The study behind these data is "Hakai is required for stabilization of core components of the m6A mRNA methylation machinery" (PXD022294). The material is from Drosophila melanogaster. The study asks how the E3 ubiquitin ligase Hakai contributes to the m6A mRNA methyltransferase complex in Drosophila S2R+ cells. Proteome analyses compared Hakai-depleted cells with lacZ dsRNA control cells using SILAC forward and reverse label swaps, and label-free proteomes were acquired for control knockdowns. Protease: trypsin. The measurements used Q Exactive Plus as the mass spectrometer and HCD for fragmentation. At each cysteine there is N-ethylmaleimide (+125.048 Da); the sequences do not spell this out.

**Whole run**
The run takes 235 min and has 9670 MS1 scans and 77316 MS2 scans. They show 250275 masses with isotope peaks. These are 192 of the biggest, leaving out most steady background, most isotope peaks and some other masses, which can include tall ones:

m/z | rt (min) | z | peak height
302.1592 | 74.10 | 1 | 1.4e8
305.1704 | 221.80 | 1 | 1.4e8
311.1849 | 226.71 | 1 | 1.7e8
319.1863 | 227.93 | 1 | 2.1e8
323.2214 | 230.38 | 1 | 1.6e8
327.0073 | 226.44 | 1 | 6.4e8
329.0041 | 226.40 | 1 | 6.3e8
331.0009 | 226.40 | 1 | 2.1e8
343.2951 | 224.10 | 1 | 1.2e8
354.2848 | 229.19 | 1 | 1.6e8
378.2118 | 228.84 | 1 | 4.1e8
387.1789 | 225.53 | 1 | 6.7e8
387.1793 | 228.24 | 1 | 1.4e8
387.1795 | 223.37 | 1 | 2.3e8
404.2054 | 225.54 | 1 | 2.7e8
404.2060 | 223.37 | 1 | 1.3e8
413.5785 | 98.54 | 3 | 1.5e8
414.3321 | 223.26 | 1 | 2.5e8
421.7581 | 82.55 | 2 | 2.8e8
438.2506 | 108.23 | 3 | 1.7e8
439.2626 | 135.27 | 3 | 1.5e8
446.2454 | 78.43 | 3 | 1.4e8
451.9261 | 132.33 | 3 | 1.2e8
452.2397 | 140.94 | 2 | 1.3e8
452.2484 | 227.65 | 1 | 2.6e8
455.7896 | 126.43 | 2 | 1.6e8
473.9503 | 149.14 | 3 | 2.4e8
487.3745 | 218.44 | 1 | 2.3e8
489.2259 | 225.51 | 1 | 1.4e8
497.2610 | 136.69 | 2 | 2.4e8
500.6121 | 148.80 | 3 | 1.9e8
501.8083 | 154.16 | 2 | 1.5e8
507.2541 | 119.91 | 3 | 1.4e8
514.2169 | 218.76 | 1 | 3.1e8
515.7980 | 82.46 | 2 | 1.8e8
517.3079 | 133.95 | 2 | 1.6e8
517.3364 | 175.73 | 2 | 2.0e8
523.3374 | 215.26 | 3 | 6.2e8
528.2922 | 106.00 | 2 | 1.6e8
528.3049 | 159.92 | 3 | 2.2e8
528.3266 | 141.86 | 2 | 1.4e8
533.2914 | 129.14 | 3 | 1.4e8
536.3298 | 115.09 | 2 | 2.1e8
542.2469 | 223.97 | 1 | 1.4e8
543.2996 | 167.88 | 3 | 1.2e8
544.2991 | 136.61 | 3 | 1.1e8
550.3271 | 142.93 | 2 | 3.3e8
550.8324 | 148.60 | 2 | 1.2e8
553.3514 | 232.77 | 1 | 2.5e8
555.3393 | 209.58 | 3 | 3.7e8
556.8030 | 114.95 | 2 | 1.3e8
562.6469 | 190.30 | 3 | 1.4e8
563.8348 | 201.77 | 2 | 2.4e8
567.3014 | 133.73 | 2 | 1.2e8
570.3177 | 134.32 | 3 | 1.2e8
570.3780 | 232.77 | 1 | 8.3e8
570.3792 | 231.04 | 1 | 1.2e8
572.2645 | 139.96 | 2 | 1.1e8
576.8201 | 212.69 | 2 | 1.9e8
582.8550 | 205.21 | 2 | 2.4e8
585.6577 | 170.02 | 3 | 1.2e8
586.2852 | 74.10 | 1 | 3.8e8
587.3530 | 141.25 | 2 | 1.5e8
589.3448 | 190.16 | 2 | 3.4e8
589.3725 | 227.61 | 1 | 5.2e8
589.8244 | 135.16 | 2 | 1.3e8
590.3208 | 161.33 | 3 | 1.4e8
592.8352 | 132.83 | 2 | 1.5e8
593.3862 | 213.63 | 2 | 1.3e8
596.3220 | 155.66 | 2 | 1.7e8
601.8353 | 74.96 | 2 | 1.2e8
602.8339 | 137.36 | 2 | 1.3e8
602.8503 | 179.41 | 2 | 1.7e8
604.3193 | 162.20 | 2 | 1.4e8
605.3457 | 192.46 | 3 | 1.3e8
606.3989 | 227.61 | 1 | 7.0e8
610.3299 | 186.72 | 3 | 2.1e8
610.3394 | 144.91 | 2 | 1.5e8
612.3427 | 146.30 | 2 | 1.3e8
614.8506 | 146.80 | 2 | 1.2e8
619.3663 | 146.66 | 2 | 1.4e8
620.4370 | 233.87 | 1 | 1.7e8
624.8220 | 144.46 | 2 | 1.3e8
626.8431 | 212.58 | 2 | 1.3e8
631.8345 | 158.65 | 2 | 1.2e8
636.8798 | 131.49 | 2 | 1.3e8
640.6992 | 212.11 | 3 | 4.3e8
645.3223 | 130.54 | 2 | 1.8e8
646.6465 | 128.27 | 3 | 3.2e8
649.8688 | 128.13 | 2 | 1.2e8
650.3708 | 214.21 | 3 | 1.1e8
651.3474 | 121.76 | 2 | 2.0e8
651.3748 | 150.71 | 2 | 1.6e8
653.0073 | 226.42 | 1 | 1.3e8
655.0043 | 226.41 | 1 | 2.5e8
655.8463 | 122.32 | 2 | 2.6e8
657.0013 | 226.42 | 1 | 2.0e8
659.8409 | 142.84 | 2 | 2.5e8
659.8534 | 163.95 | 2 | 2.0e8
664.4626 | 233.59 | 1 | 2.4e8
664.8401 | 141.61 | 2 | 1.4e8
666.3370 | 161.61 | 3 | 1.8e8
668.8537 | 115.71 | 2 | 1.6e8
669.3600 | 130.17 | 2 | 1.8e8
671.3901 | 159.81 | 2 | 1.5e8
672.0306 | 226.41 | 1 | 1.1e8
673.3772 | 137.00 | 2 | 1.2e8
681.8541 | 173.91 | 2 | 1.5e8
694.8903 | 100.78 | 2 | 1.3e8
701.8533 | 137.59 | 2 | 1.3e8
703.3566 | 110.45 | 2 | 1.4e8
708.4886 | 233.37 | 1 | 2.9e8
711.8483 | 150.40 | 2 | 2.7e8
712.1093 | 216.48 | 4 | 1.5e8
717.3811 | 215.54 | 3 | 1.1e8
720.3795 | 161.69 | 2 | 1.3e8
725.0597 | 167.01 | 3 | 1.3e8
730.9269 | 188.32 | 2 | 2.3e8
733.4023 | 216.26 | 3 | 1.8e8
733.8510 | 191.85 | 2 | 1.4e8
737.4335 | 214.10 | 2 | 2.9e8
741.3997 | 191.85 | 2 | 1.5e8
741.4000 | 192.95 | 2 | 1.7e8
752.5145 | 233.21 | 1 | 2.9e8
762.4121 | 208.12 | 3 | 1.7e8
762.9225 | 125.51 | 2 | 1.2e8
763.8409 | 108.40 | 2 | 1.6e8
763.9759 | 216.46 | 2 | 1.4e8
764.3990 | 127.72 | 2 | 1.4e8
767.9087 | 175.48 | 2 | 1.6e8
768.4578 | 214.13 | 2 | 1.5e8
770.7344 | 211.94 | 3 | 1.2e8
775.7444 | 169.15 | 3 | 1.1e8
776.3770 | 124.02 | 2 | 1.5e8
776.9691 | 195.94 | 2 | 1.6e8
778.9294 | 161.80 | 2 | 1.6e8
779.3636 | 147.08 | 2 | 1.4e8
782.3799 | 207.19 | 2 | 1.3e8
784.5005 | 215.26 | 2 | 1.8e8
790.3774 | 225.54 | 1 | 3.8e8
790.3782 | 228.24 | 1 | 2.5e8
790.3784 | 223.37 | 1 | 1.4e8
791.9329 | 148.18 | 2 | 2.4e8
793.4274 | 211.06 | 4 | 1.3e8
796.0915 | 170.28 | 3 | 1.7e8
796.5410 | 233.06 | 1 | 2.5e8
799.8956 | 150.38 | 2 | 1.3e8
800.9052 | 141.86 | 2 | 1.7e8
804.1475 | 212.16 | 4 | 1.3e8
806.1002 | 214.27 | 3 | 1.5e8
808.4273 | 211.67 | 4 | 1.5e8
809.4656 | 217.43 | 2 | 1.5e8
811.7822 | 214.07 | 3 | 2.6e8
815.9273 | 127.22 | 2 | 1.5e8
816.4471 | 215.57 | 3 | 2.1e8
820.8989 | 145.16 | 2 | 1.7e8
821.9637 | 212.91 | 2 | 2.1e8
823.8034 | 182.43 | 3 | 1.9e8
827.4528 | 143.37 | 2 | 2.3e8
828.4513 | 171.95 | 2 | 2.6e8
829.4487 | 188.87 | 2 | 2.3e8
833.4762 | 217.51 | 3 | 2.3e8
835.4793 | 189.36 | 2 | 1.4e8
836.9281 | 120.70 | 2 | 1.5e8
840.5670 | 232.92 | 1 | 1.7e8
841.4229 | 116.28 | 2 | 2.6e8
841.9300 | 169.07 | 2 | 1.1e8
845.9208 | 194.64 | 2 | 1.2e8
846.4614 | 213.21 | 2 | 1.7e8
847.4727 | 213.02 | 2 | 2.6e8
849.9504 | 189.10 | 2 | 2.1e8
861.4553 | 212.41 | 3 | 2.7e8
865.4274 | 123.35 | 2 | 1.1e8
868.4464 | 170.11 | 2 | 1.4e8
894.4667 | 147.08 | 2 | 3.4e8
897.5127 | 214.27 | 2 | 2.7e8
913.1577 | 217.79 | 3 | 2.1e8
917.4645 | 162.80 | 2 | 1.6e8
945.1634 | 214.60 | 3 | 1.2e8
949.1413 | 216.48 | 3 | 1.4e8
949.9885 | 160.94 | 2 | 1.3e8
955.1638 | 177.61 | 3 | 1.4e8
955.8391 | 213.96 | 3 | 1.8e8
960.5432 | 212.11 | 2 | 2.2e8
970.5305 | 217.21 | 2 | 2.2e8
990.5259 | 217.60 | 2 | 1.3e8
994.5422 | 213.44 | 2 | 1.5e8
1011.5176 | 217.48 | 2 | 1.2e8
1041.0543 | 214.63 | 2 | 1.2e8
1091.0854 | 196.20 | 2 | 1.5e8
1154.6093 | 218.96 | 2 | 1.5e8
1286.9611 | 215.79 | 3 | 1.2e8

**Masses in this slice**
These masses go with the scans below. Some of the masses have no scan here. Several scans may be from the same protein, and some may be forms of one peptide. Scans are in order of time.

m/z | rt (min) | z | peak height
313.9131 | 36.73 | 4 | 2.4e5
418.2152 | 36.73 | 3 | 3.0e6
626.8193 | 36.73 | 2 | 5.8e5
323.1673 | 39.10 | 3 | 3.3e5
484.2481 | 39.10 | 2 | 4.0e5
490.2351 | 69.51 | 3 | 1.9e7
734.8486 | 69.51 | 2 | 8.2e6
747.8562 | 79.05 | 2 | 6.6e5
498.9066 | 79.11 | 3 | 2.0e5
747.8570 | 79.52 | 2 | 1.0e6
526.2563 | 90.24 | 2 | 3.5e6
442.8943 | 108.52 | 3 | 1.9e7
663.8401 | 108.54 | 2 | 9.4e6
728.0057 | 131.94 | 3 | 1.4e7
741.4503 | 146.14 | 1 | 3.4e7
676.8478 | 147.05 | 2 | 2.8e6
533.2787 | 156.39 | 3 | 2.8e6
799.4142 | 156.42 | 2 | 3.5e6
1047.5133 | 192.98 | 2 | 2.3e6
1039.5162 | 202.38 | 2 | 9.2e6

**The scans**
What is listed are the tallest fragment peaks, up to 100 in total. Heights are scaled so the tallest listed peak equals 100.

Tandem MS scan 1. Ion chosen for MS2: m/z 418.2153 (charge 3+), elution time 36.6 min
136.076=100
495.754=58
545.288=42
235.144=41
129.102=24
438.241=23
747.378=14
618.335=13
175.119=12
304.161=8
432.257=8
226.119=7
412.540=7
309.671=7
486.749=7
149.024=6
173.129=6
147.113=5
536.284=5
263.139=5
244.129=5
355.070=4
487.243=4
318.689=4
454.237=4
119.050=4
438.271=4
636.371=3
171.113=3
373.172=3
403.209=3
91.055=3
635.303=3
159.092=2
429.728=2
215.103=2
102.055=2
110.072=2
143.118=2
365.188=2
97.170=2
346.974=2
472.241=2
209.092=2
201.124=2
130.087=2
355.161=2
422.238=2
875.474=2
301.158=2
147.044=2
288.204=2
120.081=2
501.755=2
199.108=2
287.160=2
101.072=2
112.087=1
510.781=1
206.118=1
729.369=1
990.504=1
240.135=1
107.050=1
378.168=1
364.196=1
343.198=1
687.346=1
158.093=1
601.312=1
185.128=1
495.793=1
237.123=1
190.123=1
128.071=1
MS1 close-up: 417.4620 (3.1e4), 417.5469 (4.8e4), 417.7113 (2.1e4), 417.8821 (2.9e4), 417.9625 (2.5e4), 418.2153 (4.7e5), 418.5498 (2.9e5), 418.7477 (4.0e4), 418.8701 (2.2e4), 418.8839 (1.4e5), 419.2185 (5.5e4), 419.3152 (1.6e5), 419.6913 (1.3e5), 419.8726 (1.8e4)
Matches:
* YVDKEWKER [0.99]
Protein: E3 SUMO-protein ligase RanBP2 (Nup358, A0A0B4K7J2)
Marked peaks:
mz,ion
136.076,Imm-Y
495.754,y7^2
545.288,y8^2
235.144,a2
438.241,y6^2
747.378,y5
618.335,y4
175.119,y1
304.161,y2
432.257,y3
412.540,parent-17^3
309.671,y4^2
486.749,y7-18^2
536.284,y8-18^2
263.139,b2
244.129,int(DK)
487.243,y7-17^2
373.172,int(DKE)
635.303,b5
159.092,Imm-W
429.728,y6-17^2
215.103,int(VD)
102.055,Imm-E
365.188,y5-18^2
472.241,int(VDKE)
355.161,int(DKE-18)
875.474,y6
301.158,y4-17^2
112.087,Imm-R-17
729.369,y5-18
990.504,y7
378.168,b3
343.198,int(VDK)
158.093,y1-17
601.312,y4-17

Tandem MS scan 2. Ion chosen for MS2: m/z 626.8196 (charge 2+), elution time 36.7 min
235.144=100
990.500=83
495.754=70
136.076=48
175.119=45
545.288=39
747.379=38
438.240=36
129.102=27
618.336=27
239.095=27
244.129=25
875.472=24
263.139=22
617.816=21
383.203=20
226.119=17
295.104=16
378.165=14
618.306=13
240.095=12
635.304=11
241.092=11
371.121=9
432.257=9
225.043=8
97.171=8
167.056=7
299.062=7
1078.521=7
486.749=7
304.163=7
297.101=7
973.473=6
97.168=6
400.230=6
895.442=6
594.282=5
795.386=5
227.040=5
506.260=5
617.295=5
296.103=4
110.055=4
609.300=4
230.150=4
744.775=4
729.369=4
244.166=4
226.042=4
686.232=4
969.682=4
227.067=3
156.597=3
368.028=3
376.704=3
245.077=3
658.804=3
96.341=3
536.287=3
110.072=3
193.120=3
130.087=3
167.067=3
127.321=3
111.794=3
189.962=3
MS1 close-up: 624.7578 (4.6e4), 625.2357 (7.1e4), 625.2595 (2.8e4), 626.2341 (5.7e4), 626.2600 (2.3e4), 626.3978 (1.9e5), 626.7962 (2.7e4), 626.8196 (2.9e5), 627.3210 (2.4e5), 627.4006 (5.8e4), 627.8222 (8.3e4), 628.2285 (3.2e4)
The same neutral mass as scan 1, in a different charge state and at about the same time. Recurring here: scan 1's y3, y4, y5, y6, y6^2, y7, y7^2 and y8^2.
Matches:
* YVDKEWKER [0.99]
Protein: E3 SUMO-protein ligase RanBP2 (Nup358, A0A0B4K7J2)
Marked peaks:
mz,ion
235.144,a2
990.500,y7
495.754,y7^2
136.076,Imm-Y
175.119,y1
545.288,y8^2
747.379,y5
438.240,y6^2
618.336,y4
244.129,int(DK)
875.472,y6
263.139,b2
617.816,parent-18^2
378.165,b3
618.306,parent-17^2
635.304,b5
432.257,y3
1078.521,b8
486.749,y7-18^2
304.163,y2
973.473,y7-17
506.260,b4
617.295,b5-18
729.369,y5-18
536.287,y8-18^2

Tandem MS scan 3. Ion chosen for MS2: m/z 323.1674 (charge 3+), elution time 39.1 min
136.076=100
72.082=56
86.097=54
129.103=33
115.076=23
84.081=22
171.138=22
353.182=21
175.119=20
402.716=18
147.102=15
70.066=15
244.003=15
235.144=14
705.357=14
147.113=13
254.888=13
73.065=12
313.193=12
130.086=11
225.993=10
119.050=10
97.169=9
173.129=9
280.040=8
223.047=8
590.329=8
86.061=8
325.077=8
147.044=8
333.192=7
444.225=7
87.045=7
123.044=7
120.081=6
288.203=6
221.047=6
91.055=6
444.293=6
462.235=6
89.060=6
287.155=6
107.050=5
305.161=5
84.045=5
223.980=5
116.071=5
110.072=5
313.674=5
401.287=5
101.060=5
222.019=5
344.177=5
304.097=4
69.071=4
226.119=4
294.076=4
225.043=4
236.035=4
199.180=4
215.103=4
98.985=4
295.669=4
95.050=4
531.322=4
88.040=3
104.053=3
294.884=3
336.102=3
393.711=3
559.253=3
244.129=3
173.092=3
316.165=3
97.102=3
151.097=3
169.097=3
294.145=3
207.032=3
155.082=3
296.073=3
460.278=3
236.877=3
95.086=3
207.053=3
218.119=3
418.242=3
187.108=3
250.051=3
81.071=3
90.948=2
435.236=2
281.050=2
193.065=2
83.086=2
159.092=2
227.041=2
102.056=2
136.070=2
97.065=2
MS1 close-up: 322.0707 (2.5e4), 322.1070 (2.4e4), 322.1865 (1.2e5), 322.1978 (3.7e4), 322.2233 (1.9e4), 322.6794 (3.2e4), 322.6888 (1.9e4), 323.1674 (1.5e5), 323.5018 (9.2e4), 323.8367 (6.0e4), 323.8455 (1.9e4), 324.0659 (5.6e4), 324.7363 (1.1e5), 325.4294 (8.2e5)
Against scan 1, the neutral mass is about 285.14 Da lighter. Shifted by that mass, divided by the ion's charge: that scan's y3 to 147.113 (y1 here), y4 to 333.192 (y2 here), y5 to 462.235 (y3 here), y6 to 590.329 (y4 here), y6^2 to 295.669 (y4^2 here).
Matches:
* YVDKEWK [0.99]
Protein: E3 SUMO-protein ligase RanBP2 (Nup358, A0A0B4K7J2)
Marked peaks:
mz,ion
136.076,Imm-Y
72.082,Imm-V
129.103,y1-18
84.081,Imm-K-17
353.182,y5^2
402.716,y6^2
235.144,a2
705.357,y5
147.113,y1
130.086,y1-17
590.329,y4
333.192,y2
444.225,y3-18
462.235,y3
287.155,y4-17^2
84.045,Imm-E-18
344.177,y5-18^2
295.669,y4^2
88.040,Imm-D
393.711,y6-18^2
559.253,int(DKEW)
316.165,y2-17
159.092,Imm-W
102.056,Imm-E

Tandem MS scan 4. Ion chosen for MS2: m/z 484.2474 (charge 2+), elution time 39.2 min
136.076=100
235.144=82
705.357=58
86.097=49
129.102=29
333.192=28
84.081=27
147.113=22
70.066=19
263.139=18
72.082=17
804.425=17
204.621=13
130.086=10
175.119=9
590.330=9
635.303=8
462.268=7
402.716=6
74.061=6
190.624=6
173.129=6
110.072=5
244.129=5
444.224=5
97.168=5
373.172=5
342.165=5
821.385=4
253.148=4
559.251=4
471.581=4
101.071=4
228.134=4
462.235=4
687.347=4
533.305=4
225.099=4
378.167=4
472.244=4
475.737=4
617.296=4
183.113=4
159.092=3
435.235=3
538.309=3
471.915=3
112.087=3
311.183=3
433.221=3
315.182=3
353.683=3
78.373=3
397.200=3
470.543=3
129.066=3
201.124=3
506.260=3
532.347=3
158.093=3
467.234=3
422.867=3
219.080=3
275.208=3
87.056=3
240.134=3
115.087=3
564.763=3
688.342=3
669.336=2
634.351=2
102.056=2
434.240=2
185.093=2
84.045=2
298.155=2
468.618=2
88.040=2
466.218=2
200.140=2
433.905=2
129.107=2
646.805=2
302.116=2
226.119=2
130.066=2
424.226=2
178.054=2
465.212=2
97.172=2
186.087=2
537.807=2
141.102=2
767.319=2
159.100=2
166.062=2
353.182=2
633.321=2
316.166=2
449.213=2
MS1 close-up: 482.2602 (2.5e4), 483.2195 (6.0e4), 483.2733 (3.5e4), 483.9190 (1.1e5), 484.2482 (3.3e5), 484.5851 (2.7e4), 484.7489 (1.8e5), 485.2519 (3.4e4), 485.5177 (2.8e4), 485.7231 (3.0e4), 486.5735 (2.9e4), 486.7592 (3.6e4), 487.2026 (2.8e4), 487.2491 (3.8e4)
Same neutral mass as scan 3, in a different charge state and at about the same time. Shared peaks include that scan's y1, y2, y3, y4, y5, y5^2 and y6^2.
Matches:
* YVDKEWK [0.99]
Protein: E3 SUMO-protein ligase RanBP2 (Nup358, A0A0B4K7J2)
Marked peaks:
mz,ion
136.076,Imm-Y
235.144,a2
705.357,y5
129.102,y1-18
333.192,y2
84.081,Imm-K-17
147.113,y1
263.139,b2
72.082,Imm-V
804.425,y6
130.086,y1-17
590.330,y4
635.303,b5
402.716,y6^2
244.129,int(DK)
444.224,y3-18
373.172,int(DKE)
821.385,b6
559.251,int(DKEW)
462.235,y3
687.347,y5-18
378.167,b3
475.737,parent-17^2
617.296,b5-18
159.092,Imm-W
315.182,y2-18
506.260,b4
102.056,Imm-E
84.045,Imm-E-18
88.040,Imm-D
353.182,y5^2
316.166,y2-17

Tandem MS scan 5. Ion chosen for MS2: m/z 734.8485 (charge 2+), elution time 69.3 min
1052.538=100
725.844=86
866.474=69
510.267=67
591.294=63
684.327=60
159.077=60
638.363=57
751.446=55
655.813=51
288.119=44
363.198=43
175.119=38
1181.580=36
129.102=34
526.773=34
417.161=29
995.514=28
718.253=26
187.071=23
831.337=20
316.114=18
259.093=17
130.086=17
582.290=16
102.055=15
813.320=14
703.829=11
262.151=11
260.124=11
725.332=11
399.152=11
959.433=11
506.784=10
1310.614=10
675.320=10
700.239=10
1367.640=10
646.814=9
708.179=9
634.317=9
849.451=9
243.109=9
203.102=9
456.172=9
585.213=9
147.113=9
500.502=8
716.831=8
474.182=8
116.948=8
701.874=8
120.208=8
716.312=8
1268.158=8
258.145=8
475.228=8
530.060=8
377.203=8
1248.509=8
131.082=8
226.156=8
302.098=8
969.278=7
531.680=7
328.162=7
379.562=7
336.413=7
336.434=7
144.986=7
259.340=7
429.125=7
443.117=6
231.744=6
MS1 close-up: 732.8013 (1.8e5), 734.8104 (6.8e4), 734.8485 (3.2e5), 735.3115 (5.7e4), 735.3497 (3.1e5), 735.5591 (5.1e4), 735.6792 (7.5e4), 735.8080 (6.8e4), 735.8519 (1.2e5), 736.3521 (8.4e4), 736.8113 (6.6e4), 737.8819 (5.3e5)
Matches:
* TGEEGEDIKFTSR [0.99]
Protein: E3 SUMO-protein ligase RanBP2 (Nup358, A0A0B4K7J2)
Marked peaks:
mz,ion
1052.538,y9
725.844,parent-18^2
866.474,y7
510.267,y4
591.294,y10^2
684.327,y12^2
159.077,b2
638.363,y5
751.446,y6
655.813,y11^2
288.119,b3
363.198,y3
175.119,y1
1181.580,y10
526.773,y9^2
417.161,b4
995.514,y8
718.253,b7
187.071,int(GE)
831.337,b8
316.114,int(GEE)
259.093,int(EE)
582.290,y10-18^2
102.055,Imm-E
813.320,b8-18
262.151,y2
260.124,a3
399.152,b4-18
959.433,b9
1310.614,y11
675.320,y12-18^2
700.239,b7-18
1367.640,y12
646.814,y11-18^2
849.451,y7-17
456.172,b5-18
585.213,b6-18
474.182,b5
131.082,a2
302.098,int(GED)

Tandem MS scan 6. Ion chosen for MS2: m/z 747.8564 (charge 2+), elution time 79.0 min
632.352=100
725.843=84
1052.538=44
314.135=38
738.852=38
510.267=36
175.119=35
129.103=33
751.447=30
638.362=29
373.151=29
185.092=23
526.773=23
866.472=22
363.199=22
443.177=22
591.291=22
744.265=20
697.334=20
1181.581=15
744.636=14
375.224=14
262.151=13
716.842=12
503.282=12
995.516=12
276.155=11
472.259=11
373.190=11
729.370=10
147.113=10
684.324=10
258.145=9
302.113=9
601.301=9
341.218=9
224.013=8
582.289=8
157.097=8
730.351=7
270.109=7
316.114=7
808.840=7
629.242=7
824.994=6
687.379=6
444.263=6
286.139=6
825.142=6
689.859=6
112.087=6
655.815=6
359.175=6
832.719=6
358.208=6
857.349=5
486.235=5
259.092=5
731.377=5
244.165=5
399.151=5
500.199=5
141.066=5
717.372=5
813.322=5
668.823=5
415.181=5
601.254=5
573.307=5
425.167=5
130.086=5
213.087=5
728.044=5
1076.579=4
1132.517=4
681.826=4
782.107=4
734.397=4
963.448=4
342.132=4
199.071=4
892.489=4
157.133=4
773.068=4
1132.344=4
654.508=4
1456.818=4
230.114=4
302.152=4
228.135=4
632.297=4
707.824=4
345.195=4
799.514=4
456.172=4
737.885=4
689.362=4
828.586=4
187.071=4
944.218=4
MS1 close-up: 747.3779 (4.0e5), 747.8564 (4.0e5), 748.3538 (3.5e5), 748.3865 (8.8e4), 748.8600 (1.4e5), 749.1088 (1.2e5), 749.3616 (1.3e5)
Compared with scan 5, the neutral mass is about 26.02 Da heavier. Recurring here: scan 5's y7, y8, y9, y9^2, y10, y10^2, y11^2 and y12^2. Moved by the same mass: scan 5's b2 to 185.092, b3 to 314.135, b4 to 443.177, b5 to 500.199, b7 to 744.265.
Matches:
* [+26.0157]-TGEEGEDIKFTSR [0.85]
* other [0.15]
Protein: E3 SUMO-protein ligase RanBP2 (Nup358, A0A0B4K7J2)
Marked peaks:
mz,ion
1052.538,y9
314.135,b3
738.852,parent-18^2
510.267,y4
175.119,y1
751.447,y6
638.362,y5
185.092,b2
526.773,y9^2
866.472,y7
363.199,y3
443.177,b4
591.291,y10^2
744.265,b7
1181.581,y10
262.151,y2
995.516,y8
684.324,y12^2
582.289,y10-18^2
157.097,a2
316.114,int(GEE)
629.242,b6
286.139,a3
112.087,Imm-R-17
655.815,y11^2
857.349,b8
259.092,int(EE)
500.199,b5
415.181,a4
425.167,b4-18
1132.517,b10
187.071,int(GE)

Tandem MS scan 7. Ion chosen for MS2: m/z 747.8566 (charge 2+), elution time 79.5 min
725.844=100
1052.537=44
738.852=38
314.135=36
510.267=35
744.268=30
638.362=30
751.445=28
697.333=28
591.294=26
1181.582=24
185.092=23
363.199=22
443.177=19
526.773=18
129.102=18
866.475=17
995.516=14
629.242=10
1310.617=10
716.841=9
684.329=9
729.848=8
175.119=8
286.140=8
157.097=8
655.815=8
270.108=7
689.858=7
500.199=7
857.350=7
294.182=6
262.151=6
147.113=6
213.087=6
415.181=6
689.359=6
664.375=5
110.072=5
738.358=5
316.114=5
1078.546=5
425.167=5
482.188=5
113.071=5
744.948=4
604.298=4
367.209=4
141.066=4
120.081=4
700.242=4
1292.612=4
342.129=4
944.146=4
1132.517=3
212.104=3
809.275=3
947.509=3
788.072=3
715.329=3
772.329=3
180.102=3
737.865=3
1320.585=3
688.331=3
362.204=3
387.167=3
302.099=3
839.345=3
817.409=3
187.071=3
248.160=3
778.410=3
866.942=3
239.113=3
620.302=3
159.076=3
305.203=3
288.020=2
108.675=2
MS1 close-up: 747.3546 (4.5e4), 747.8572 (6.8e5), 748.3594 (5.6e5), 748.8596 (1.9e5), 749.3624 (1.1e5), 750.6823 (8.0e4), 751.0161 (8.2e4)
Same precursor as scan 6 and at about the same time. The peaks in common include scan 6's y7, y8, y9, y9^2, y10, y10^2, y11^2 and y12^2.
Matches:
* [+26.0157]-TGEEGEDIKFTSR [0.80]
* other [0.20]
Protein: E3 SUMO-protein ligase RanBP2 (Nup358, A0A0B4K7J2), if the peptide is right
Marked peaks:
mz,ion
1052.537,y9
738.852,parent-18^2
314.135,b3
510.267,y4
744.268,b7
638.362,y5
751.445,y6
591.294,y10^2
1181.582,y10
185.092,b2
363.199,y3
443.177,b4
526.773,y9^2
866.475,y7
995.516,y8
629.242,b6
1310.617,y11
684.329,y12^2
175.119,y1
286.140,a3
157.097,a2
655.815,y11^2
500.199,b5
857.350,b8
262.151,y2
415.181,a4
316.114,int(GEE)
425.167,b4-18
482.188,b5-18
120.081,Imm-F
1292.612,y11-18
1132.517,b10
1320.585,b12
302.099,int(GED)
839.345,b8-18
187.071,int(GE)
159.076,int(GE-28)

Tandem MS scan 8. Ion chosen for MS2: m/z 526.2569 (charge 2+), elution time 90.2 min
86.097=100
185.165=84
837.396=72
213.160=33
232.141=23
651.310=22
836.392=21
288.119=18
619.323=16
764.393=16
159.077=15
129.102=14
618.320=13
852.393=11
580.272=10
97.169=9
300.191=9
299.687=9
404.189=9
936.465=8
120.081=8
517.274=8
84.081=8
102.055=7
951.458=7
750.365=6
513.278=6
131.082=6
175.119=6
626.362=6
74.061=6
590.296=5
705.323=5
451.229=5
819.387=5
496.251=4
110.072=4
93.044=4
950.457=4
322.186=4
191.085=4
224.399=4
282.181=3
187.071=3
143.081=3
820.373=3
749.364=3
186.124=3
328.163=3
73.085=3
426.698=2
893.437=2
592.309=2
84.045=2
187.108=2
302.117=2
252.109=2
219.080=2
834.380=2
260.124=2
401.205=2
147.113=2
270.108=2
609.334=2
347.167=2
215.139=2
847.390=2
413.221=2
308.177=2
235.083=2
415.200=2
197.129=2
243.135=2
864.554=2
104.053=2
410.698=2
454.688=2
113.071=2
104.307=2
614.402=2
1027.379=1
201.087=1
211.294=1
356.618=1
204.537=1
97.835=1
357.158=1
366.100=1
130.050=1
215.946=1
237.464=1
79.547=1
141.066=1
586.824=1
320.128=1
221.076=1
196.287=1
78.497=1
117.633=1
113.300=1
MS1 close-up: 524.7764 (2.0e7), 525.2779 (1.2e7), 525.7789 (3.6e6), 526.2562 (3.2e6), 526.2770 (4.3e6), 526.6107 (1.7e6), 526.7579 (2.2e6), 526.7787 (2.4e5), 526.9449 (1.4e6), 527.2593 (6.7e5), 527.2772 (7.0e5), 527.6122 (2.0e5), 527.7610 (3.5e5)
Matches:
* TGELAEEFR [0.99]
Protein: E3 SUMO-protein ligase RanBP2 (Nup358, A0A0B4K7J2)
Marked peaks:
mz,ion
86.097,Imm-L/I
651.310,y5
288.119,b3
764.393,y6
159.077,b2
580.272,y4
120.081,Imm-F
102.055,Imm-E
131.082,a2
175.119,y1
74.061,a1
451.229,y3
950.457,y8
322.186,y2
893.437,y7
84.045,Imm-E-18
260.124,a3
401.205,b4
270.108,b3-18
141.066,b2-18
Probably co-isolated: IVSMTIGDGR/2 at m/z 524.78, with b2 213.160, y2 232.141, b3 300.191, y3 347.167, y4 404.189, y5 517.274, y6 618.320, y7 749.364, y8 836.392

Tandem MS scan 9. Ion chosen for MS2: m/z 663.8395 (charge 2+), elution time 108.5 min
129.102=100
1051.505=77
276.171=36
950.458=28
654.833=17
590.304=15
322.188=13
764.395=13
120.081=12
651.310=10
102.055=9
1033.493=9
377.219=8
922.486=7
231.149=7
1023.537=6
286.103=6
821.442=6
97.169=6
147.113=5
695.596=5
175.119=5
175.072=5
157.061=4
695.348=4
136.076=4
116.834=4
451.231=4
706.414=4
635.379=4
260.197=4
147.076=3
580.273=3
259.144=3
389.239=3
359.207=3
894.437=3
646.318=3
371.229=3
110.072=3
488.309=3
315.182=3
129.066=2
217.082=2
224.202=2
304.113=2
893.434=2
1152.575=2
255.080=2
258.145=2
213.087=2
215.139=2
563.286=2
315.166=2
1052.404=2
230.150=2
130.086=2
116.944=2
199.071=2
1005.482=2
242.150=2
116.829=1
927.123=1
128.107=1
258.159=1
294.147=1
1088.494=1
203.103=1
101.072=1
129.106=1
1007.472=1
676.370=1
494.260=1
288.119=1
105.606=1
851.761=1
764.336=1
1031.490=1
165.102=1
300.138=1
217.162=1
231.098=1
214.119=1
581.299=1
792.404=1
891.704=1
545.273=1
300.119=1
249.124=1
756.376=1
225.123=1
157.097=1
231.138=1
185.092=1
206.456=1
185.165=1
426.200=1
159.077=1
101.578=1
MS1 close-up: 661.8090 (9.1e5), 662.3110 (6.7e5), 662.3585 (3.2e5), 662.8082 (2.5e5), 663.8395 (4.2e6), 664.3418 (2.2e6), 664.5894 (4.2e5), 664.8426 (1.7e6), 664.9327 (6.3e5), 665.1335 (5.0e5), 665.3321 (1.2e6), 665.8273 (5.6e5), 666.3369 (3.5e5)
Compared with scan 8, this peptide measures about 275.17 Da heavier. Shared peaks include that scan's y1, y2, y3, y4, y5, y6, y7 and y8. Moved by the same mass: scan 8's b3 to 563.286 (b5 here), b4 to 676.370 (b6 here).
Matches:
* FKTGELAEEFR [0.99]
Protein: E3 SUMO-protein ligase RanBP2 (Nup358, A0A0B4K7J2)
Marked peaks:
mz,ion
1051.505,y9
276.171,b2
950.458,y8
654.833,parent-18^2
590.304,y10^2
322.188,y2
764.395,y6
120.081,Imm-F
651.310,y5
102.055,Imm-E
1033.493,y9-18
377.219,b3
175.119,y1
451.231,y3
580.273,y4
259.144,b2-17
359.207,b3-18
893.434,y7
563.286,b5
230.150,int(KT)
1005.482,b9
258.159,b2-18
676.370,b6
288.119,int(TGE)
581.299,y10-18^2
545.273,b5-18
159.077,int(TG)

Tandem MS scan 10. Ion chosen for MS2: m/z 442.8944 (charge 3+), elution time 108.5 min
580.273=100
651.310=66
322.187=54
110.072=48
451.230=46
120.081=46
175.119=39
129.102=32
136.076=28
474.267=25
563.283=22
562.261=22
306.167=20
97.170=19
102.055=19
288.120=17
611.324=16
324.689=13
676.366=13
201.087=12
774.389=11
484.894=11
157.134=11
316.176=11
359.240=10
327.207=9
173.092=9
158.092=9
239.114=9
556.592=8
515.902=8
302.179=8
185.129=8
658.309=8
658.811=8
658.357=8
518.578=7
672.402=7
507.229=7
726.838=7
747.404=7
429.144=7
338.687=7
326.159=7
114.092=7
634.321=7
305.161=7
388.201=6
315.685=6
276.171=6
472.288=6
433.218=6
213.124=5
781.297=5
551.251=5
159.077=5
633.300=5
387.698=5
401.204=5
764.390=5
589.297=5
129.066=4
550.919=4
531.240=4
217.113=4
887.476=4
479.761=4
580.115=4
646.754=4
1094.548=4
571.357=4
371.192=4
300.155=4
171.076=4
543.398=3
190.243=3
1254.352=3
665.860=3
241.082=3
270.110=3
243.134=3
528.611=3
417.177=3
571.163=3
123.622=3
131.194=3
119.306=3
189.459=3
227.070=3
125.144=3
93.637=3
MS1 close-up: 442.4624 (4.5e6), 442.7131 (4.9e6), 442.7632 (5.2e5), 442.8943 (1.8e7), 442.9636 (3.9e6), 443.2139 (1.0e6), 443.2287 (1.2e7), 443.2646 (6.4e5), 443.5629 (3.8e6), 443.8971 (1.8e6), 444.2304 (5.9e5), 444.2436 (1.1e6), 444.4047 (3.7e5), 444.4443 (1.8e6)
The same neutral mass as scan 9, in a different charge state and at about the same time. The peaks in common include scan 9's b5, b6, y1, y2, y3, y4, y5 and y6.
Matches:
* FKTGELAEEFR [0.98]
Protein: E3 SUMO-protein ligase RanBP2 (Nup358, A0A0B4K7J2)
Marked peaks:
mz,ion
580.273,y4
651.310,y5
322.187,y2
451.230,y3
120.081,Imm-F
175.119,y1
563.283,b5
562.261,y4-18
102.055,Imm-E
288.120,int(TGE)
676.366,b6
201.087,int(AE)
157.134,int(LA-28)
173.092,int(AE-28)
158.092,y1-17
185.129,int(LA)
658.357,b6-18
747.404,b7
338.687,b6^2
326.159,y5^2
305.161,y2-17
276.171,b2
433.218,y3-18
159.077,int(TG)
633.300,y5-18
401.204,int(TGEL)
764.390,y6
217.113,y3-18^2
371.192,int(GELA)
300.155,int(GEL)
270.110,int(TGE-18)
243.134,int(EL)
Probably co-isolated: VNTHCEALYHDIAR/4 at m/z 442.46, with y3 359.240, y4 474.267, y5 611.324, y6 774.389, y7 887.476

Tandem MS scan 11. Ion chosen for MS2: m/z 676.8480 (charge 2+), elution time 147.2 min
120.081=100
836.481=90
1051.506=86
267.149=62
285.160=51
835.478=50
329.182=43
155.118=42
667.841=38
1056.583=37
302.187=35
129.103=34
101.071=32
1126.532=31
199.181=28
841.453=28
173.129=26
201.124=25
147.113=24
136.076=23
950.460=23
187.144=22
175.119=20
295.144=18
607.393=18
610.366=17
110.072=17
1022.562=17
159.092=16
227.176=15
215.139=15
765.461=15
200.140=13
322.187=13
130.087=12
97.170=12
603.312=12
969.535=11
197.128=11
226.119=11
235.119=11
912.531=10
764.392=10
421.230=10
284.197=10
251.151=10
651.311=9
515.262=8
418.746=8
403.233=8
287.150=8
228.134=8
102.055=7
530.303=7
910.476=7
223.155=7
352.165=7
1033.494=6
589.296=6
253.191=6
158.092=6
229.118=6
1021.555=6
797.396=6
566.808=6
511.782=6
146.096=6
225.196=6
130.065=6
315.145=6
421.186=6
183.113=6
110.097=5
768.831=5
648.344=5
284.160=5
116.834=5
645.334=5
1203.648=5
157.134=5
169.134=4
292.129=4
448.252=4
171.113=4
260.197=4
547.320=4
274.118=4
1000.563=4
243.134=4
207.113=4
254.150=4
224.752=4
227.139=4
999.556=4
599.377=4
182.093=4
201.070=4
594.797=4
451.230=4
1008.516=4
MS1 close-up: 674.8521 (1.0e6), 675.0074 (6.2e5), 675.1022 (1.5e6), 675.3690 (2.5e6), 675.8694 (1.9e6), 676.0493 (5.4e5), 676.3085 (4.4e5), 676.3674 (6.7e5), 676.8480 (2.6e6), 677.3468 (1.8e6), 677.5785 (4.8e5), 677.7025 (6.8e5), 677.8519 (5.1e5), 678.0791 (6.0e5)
Matches:
* [+26.0157]-FKTGELAEEFR [0.35]
* other [0.65]
Protein: E3 SUMO-protein ligase RanBP2 (Nup358, A0A0B4K7J2), if the peptide is right
Marked peaks:
mz,ion
120.081,Imm-F
1051.506,y9
285.160,b2-17
667.841,parent-18^2
302.187,b2
950.460,y8
175.119,y1
322.187,y2
764.392,y6
651.311,y5
403.233,b3
102.055,Imm-E
1033.494,y9-18
589.296,b5
158.092,y1-17
146.096,a1
451.230,y3

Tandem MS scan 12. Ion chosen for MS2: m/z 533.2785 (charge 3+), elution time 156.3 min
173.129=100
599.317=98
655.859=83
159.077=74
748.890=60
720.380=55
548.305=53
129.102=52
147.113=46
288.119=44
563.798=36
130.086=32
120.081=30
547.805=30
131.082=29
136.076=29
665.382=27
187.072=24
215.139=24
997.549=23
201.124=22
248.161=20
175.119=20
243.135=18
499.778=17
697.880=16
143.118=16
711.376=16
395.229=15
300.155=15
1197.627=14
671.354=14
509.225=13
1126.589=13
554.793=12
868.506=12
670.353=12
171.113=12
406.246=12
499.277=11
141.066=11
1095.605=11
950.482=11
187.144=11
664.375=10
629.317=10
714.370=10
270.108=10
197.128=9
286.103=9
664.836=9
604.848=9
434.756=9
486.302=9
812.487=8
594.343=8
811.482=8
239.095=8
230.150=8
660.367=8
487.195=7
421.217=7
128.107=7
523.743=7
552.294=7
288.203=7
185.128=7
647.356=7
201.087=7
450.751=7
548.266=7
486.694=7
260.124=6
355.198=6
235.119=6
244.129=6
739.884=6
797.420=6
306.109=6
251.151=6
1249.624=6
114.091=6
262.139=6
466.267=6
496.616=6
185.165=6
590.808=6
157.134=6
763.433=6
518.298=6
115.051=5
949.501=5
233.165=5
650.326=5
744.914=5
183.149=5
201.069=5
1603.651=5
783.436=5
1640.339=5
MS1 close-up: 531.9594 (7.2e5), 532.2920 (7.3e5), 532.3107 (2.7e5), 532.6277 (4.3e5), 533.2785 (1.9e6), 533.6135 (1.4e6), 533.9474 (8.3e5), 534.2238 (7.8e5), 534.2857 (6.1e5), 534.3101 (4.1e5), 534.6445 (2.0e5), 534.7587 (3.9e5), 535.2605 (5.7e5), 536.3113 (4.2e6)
Compared with scan 8, this peptide measures about 546.31 Da heavier. Recurring here: scan 8's b2 and b3. Shifted by that mass: scan 8's y2 to 868.506 (y7 here), y3 to 997.549 (y8 here), y4 to 1126.589 (y9 here), y5 to 1197.627 (y10 here).
Matches:
* TGELAEEFRVAFTK [0.99]
Protein: E3 SUMO-protein ligase RanBP2 (Nup358, A0A0B4K7J2)
Marked peaks:
mz,ion
599.317,y10^2
655.859,y11^2
159.077,b2
748.890,y13^2
720.380,y12^2
548.305,y5-17
129.102,y1-18
147.113,y1
288.119,b3
563.798,y9^2
130.086,y1-17
120.081,Imm-F
131.082,a2
187.072,int(GE)
215.139,int(EL-28)
997.549,y8
248.161,y2
243.135,int(EL)
143.118,int(VA-28)
711.376,y12-18^2
395.229,y3
300.155,int(GEL)
1197.627,y10
1126.589,y9
554.793,y9-18^2
868.506,y7
171.113,int(VA)
499.277,y8^2
141.066,b2-18
270.108,b3-18
434.756,y7^2
230.150,y2-18
185.128,int(LA)
201.087,int(AE)
260.124,a3
739.884,y13-18^2
466.267,y4
590.808,y10-17^2
157.134,int(LA-28)

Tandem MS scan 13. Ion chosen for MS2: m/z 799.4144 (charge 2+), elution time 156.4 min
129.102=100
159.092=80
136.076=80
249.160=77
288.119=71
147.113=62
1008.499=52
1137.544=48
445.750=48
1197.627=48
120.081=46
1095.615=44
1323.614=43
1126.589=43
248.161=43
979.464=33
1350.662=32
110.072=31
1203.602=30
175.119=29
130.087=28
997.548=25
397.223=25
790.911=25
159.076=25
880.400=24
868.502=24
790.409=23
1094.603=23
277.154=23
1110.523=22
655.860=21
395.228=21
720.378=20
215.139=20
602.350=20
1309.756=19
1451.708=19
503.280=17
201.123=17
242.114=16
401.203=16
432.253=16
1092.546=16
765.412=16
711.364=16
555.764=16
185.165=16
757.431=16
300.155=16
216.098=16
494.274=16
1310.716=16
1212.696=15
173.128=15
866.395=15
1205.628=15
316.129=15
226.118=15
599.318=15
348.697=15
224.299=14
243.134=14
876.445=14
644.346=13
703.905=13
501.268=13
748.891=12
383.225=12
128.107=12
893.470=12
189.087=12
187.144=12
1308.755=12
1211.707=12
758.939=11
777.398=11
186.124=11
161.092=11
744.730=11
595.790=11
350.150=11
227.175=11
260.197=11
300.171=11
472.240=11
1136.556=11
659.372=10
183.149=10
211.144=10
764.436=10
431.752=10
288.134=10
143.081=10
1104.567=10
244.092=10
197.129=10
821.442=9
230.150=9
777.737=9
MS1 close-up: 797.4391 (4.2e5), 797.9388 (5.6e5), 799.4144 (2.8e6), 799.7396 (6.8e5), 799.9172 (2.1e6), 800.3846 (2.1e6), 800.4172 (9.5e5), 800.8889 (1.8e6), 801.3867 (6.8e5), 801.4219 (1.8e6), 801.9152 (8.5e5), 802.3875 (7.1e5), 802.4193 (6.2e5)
Same neutral mass as scan 12, in a different charge state and at about the same time. Recurring here: scan 12's y7, y8, y9, y10, y10^2, y11^2, y12^2 and y13^2.
Matches:
* TGELAEEFRVAFTK [0.99]
Protein: E3 SUMO-protein ligase RanBP2 (Nup358, A0A0B4K7J2)
Marked peaks:
mz,ion
129.102,y1-18
288.119,b3
147.113,y1
1197.627,y10
120.081,Imm-F
1126.589,y9
248.161,y2
1350.662,b12
1203.602,b11
130.087,y1-17
997.548,y8
790.911,parent-18^2+i
159.076,b2
868.502,y7
790.409,parent-18^2
655.860,y11^2
395.228,y3
720.378,y12^2
1451.708,b13
401.203,b4
300.155,int(GEL)
1310.716,y11
599.318,y10^2
748.891,y13^2
472.240,b5
230.150,y2-18

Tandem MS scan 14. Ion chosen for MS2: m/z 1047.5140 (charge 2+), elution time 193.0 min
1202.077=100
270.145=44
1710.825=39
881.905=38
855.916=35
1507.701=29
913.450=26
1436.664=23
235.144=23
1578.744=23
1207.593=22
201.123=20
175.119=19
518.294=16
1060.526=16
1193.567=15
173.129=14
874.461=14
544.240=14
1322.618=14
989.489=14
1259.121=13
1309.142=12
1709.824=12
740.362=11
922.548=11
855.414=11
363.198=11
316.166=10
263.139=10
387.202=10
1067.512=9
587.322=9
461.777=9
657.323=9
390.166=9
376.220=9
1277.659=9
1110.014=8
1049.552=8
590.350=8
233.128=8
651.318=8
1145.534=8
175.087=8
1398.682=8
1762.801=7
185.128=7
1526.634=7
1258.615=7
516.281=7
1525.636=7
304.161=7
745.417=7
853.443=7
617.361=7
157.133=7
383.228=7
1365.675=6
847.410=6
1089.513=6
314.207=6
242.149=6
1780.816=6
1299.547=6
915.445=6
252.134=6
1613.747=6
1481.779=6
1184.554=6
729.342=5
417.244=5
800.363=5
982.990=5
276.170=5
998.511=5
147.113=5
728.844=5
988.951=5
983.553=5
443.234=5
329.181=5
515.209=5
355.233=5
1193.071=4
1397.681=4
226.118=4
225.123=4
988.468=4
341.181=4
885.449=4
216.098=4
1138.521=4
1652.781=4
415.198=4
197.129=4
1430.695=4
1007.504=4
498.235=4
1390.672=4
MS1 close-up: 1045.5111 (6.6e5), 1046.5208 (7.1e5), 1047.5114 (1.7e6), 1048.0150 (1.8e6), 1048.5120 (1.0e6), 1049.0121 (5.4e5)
Matches:
* SLLW[+15.9949]AANDFADEQVTLER [0.90]
Protein: E3 SUMO-protein ligase RanBP2 (Nup358, A0A0B4K7J2)
Marked peaks:
mz,ion
881.905,y15-18^2
1507.701,y13
1436.664,y12
1578.744,y14
1207.593,y10
201.123,b2
175.119,y1
518.294,y4
1060.526,y9
173.129,a2
874.461,y7
1322.618,y11
989.489,y8
387.202,int(LW[+15.9949]A)
587.322,b5
1762.801,y15-18
516.281,b4
304.161,y2
745.417,y6
617.361,y5
314.207,b3
1780.816,y15
417.244,y3
329.181,int(QVT)

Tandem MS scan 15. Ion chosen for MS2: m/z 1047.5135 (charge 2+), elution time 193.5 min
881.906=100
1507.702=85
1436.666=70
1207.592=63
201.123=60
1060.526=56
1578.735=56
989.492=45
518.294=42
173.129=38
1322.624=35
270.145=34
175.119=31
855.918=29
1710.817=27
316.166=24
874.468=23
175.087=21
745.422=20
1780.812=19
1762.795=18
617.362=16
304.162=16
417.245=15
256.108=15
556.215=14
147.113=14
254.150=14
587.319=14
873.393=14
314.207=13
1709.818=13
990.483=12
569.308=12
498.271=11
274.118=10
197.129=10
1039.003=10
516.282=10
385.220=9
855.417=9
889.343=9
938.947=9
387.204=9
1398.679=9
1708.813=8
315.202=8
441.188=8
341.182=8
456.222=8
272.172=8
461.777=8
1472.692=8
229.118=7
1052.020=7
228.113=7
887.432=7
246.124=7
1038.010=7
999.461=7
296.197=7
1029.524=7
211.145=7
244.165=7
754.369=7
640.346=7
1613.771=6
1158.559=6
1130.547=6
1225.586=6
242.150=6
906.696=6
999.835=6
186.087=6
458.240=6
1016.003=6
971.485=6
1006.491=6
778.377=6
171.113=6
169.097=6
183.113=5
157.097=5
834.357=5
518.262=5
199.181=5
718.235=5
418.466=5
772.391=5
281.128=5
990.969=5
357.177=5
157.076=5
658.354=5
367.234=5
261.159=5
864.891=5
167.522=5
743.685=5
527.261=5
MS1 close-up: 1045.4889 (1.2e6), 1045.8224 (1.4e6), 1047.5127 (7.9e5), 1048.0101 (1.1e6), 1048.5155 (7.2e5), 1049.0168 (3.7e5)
The same precursor as scan 14 and at about the same time. Shared peaks include scan 14's y8, y9, y10, y11, y12, y13, y14 and y15.
Matches:
* SLLW[+15.9949]AANDFADEQVTLER [0.90]
Protein: E3 SUMO-protein ligase RanBP2 (Nup358, A0A0B4K7J2)
Marked peaks:
mz,ion
881.906,y15-18^2
1507.702,y13
1436.666,y12
1207.592,y10
201.123,b2
1060.526,y9
1578.735,y14
989.492,y8
518.294,y4
173.129,a2
1322.624,y11
175.119,y1
316.166,int(LW[+15.9949])
874.468,y7
745.422,y6
1780.812,y15
1762.795,y15-18
617.362,y5
304.162,y2
417.245,y3
587.319,b5
314.207,b3
569.308,b5-18
498.271,b4-18
274.118,int(W[+15.9949]A)
1039.003,parent-17^2
516.282,b4
938.947,y16-17^2
387.204,int(LW[+15.9949]A)
887.432,b8
246.124,int(W[+15.9949]A-28)
296.197,b3-18
640.346,b6-18
186.087,int(AN)
458.240,int(LW[+15.9949]AA)
971.485,y8-18
183.113,b2-18
772.391,b7
357.177,int(EQV)
658.354,b6

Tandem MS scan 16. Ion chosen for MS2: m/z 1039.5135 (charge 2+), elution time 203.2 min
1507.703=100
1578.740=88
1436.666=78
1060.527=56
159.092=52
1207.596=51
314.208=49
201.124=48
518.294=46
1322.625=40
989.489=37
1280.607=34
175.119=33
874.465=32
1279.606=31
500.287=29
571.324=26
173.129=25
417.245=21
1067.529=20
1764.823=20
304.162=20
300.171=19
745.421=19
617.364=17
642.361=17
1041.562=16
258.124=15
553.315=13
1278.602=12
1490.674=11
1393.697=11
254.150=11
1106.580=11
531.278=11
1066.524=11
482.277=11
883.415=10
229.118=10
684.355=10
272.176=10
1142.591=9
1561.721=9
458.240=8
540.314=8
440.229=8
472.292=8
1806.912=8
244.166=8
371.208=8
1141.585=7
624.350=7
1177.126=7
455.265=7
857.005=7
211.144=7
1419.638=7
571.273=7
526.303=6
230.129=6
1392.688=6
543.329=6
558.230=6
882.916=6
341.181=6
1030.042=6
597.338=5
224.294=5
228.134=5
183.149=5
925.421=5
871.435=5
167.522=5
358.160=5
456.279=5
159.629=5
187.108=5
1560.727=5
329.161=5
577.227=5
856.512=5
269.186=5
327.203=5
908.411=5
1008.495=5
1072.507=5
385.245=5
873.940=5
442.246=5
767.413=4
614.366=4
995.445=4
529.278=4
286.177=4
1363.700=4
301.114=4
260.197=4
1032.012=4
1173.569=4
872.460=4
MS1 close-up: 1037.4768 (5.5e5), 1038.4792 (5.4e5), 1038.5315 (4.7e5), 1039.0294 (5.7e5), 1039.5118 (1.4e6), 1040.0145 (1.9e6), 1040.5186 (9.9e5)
Compared with scan 15, this peptide measures about 16.00 Da lighter. The peaks in common include that scan's y7, y8, y9, y10, y11, y12, y13 and y14. Moved by the same mass: scan 15's b4 to 500.287, b5 to 571.324, b6 to 642.361, b8 to 871.435, y15 to 1764.823.
Matches:
* SLLWAANDFADEQVTLER [0.99]
Protein: E3 SUMO-protein ligase RanBP2 (Nup358, A0A0B4K7J2)
Marked peaks:
mz,ion
1507.703,y13
1578.740,y14
1436.666,y12
1060.527,y9
159.092,Imm-W
1207.596,y10
314.208,b3
201.124,b2
518.294,y4
1322.625,y11
989.489,y8
175.119,y1
874.465,y7
500.287,b4
571.324,b5
173.129,a2
417.245,y3
1764.823,y15
304.162,y2
300.171,int(LW)
745.421,y6
617.364,y5
642.361,b6
258.124,int(WA)
553.315,b5-18
1490.674,y13-17
482.277,b4-18
883.415,y15^2+i
272.176,int(LW-28)
1561.721,y14-17
472.292,a4
371.208,int(LWA)
624.350,b6-18
1419.638,y12-17
230.129,int(WA-28)
543.329,a5
882.916,y15^2
228.134,int(QV)
871.435,b8
1560.727,b14
329.161,int(WAA)
1072.507,b10-17
442.246,int(LWAA)
614.366,a6
301.114,int(AND)

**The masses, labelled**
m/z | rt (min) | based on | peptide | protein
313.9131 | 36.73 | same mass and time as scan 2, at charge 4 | YVDKEWKER | Nup358
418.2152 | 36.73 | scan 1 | YVDKEWKER | Nup358
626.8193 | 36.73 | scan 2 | YVDKEWKER | Nup358
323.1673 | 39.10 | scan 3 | YVDKEWK | Nup358
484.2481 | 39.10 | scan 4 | YVDKEWK | Nup358
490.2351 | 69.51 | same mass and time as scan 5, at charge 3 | TGEEGEDIKFTSR | Nup358
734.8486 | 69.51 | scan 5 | TGEEGEDIKFTSR | Nup358
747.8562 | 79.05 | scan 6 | [+26.0157]-TGEEGEDIKFTSR | Nup358
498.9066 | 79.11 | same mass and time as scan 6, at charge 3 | [+26.0157]-TGEEGEDIKFTSR | Nup358
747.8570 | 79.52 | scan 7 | [+26.0157]-TGEEGEDIKFTSR (uncertain) | Nup358, if the peptide is right
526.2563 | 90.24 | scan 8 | TGELAEEFR | Nup358
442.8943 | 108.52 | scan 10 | FKTGELAEEFR | Nup358
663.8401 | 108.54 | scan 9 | FKTGELAEEFR | Nup358
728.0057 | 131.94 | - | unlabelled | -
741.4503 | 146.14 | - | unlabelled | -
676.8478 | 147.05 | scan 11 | [+26.0157]-FKTGELAEEFR (only a guess) | Nup358, if the peptide is right
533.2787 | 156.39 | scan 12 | TGELAEEFRVAFTK | Nup358
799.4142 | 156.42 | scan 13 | TGELAEEFRVAFTK | Nup358
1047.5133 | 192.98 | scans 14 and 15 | SLLW[+15.9949]AANDFADEQVTLER | Nup358
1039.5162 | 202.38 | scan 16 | SLLWAANDFADEQVTLER | Nup358

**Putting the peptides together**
- Scans 1, 2, 3, 4, 5, 6, 8, 9, 10, 12, 13, 14, 15 and 16: 7 peptides of E3 SUMO-protein ligase RanBP2 (Nup358, A0A0B4K7J2). These scans cover residues 1324-1336, 1342-1350, 1401-1418 and 1423-1438 of its 2718 residues. Scans 7 and 11 may belong here too.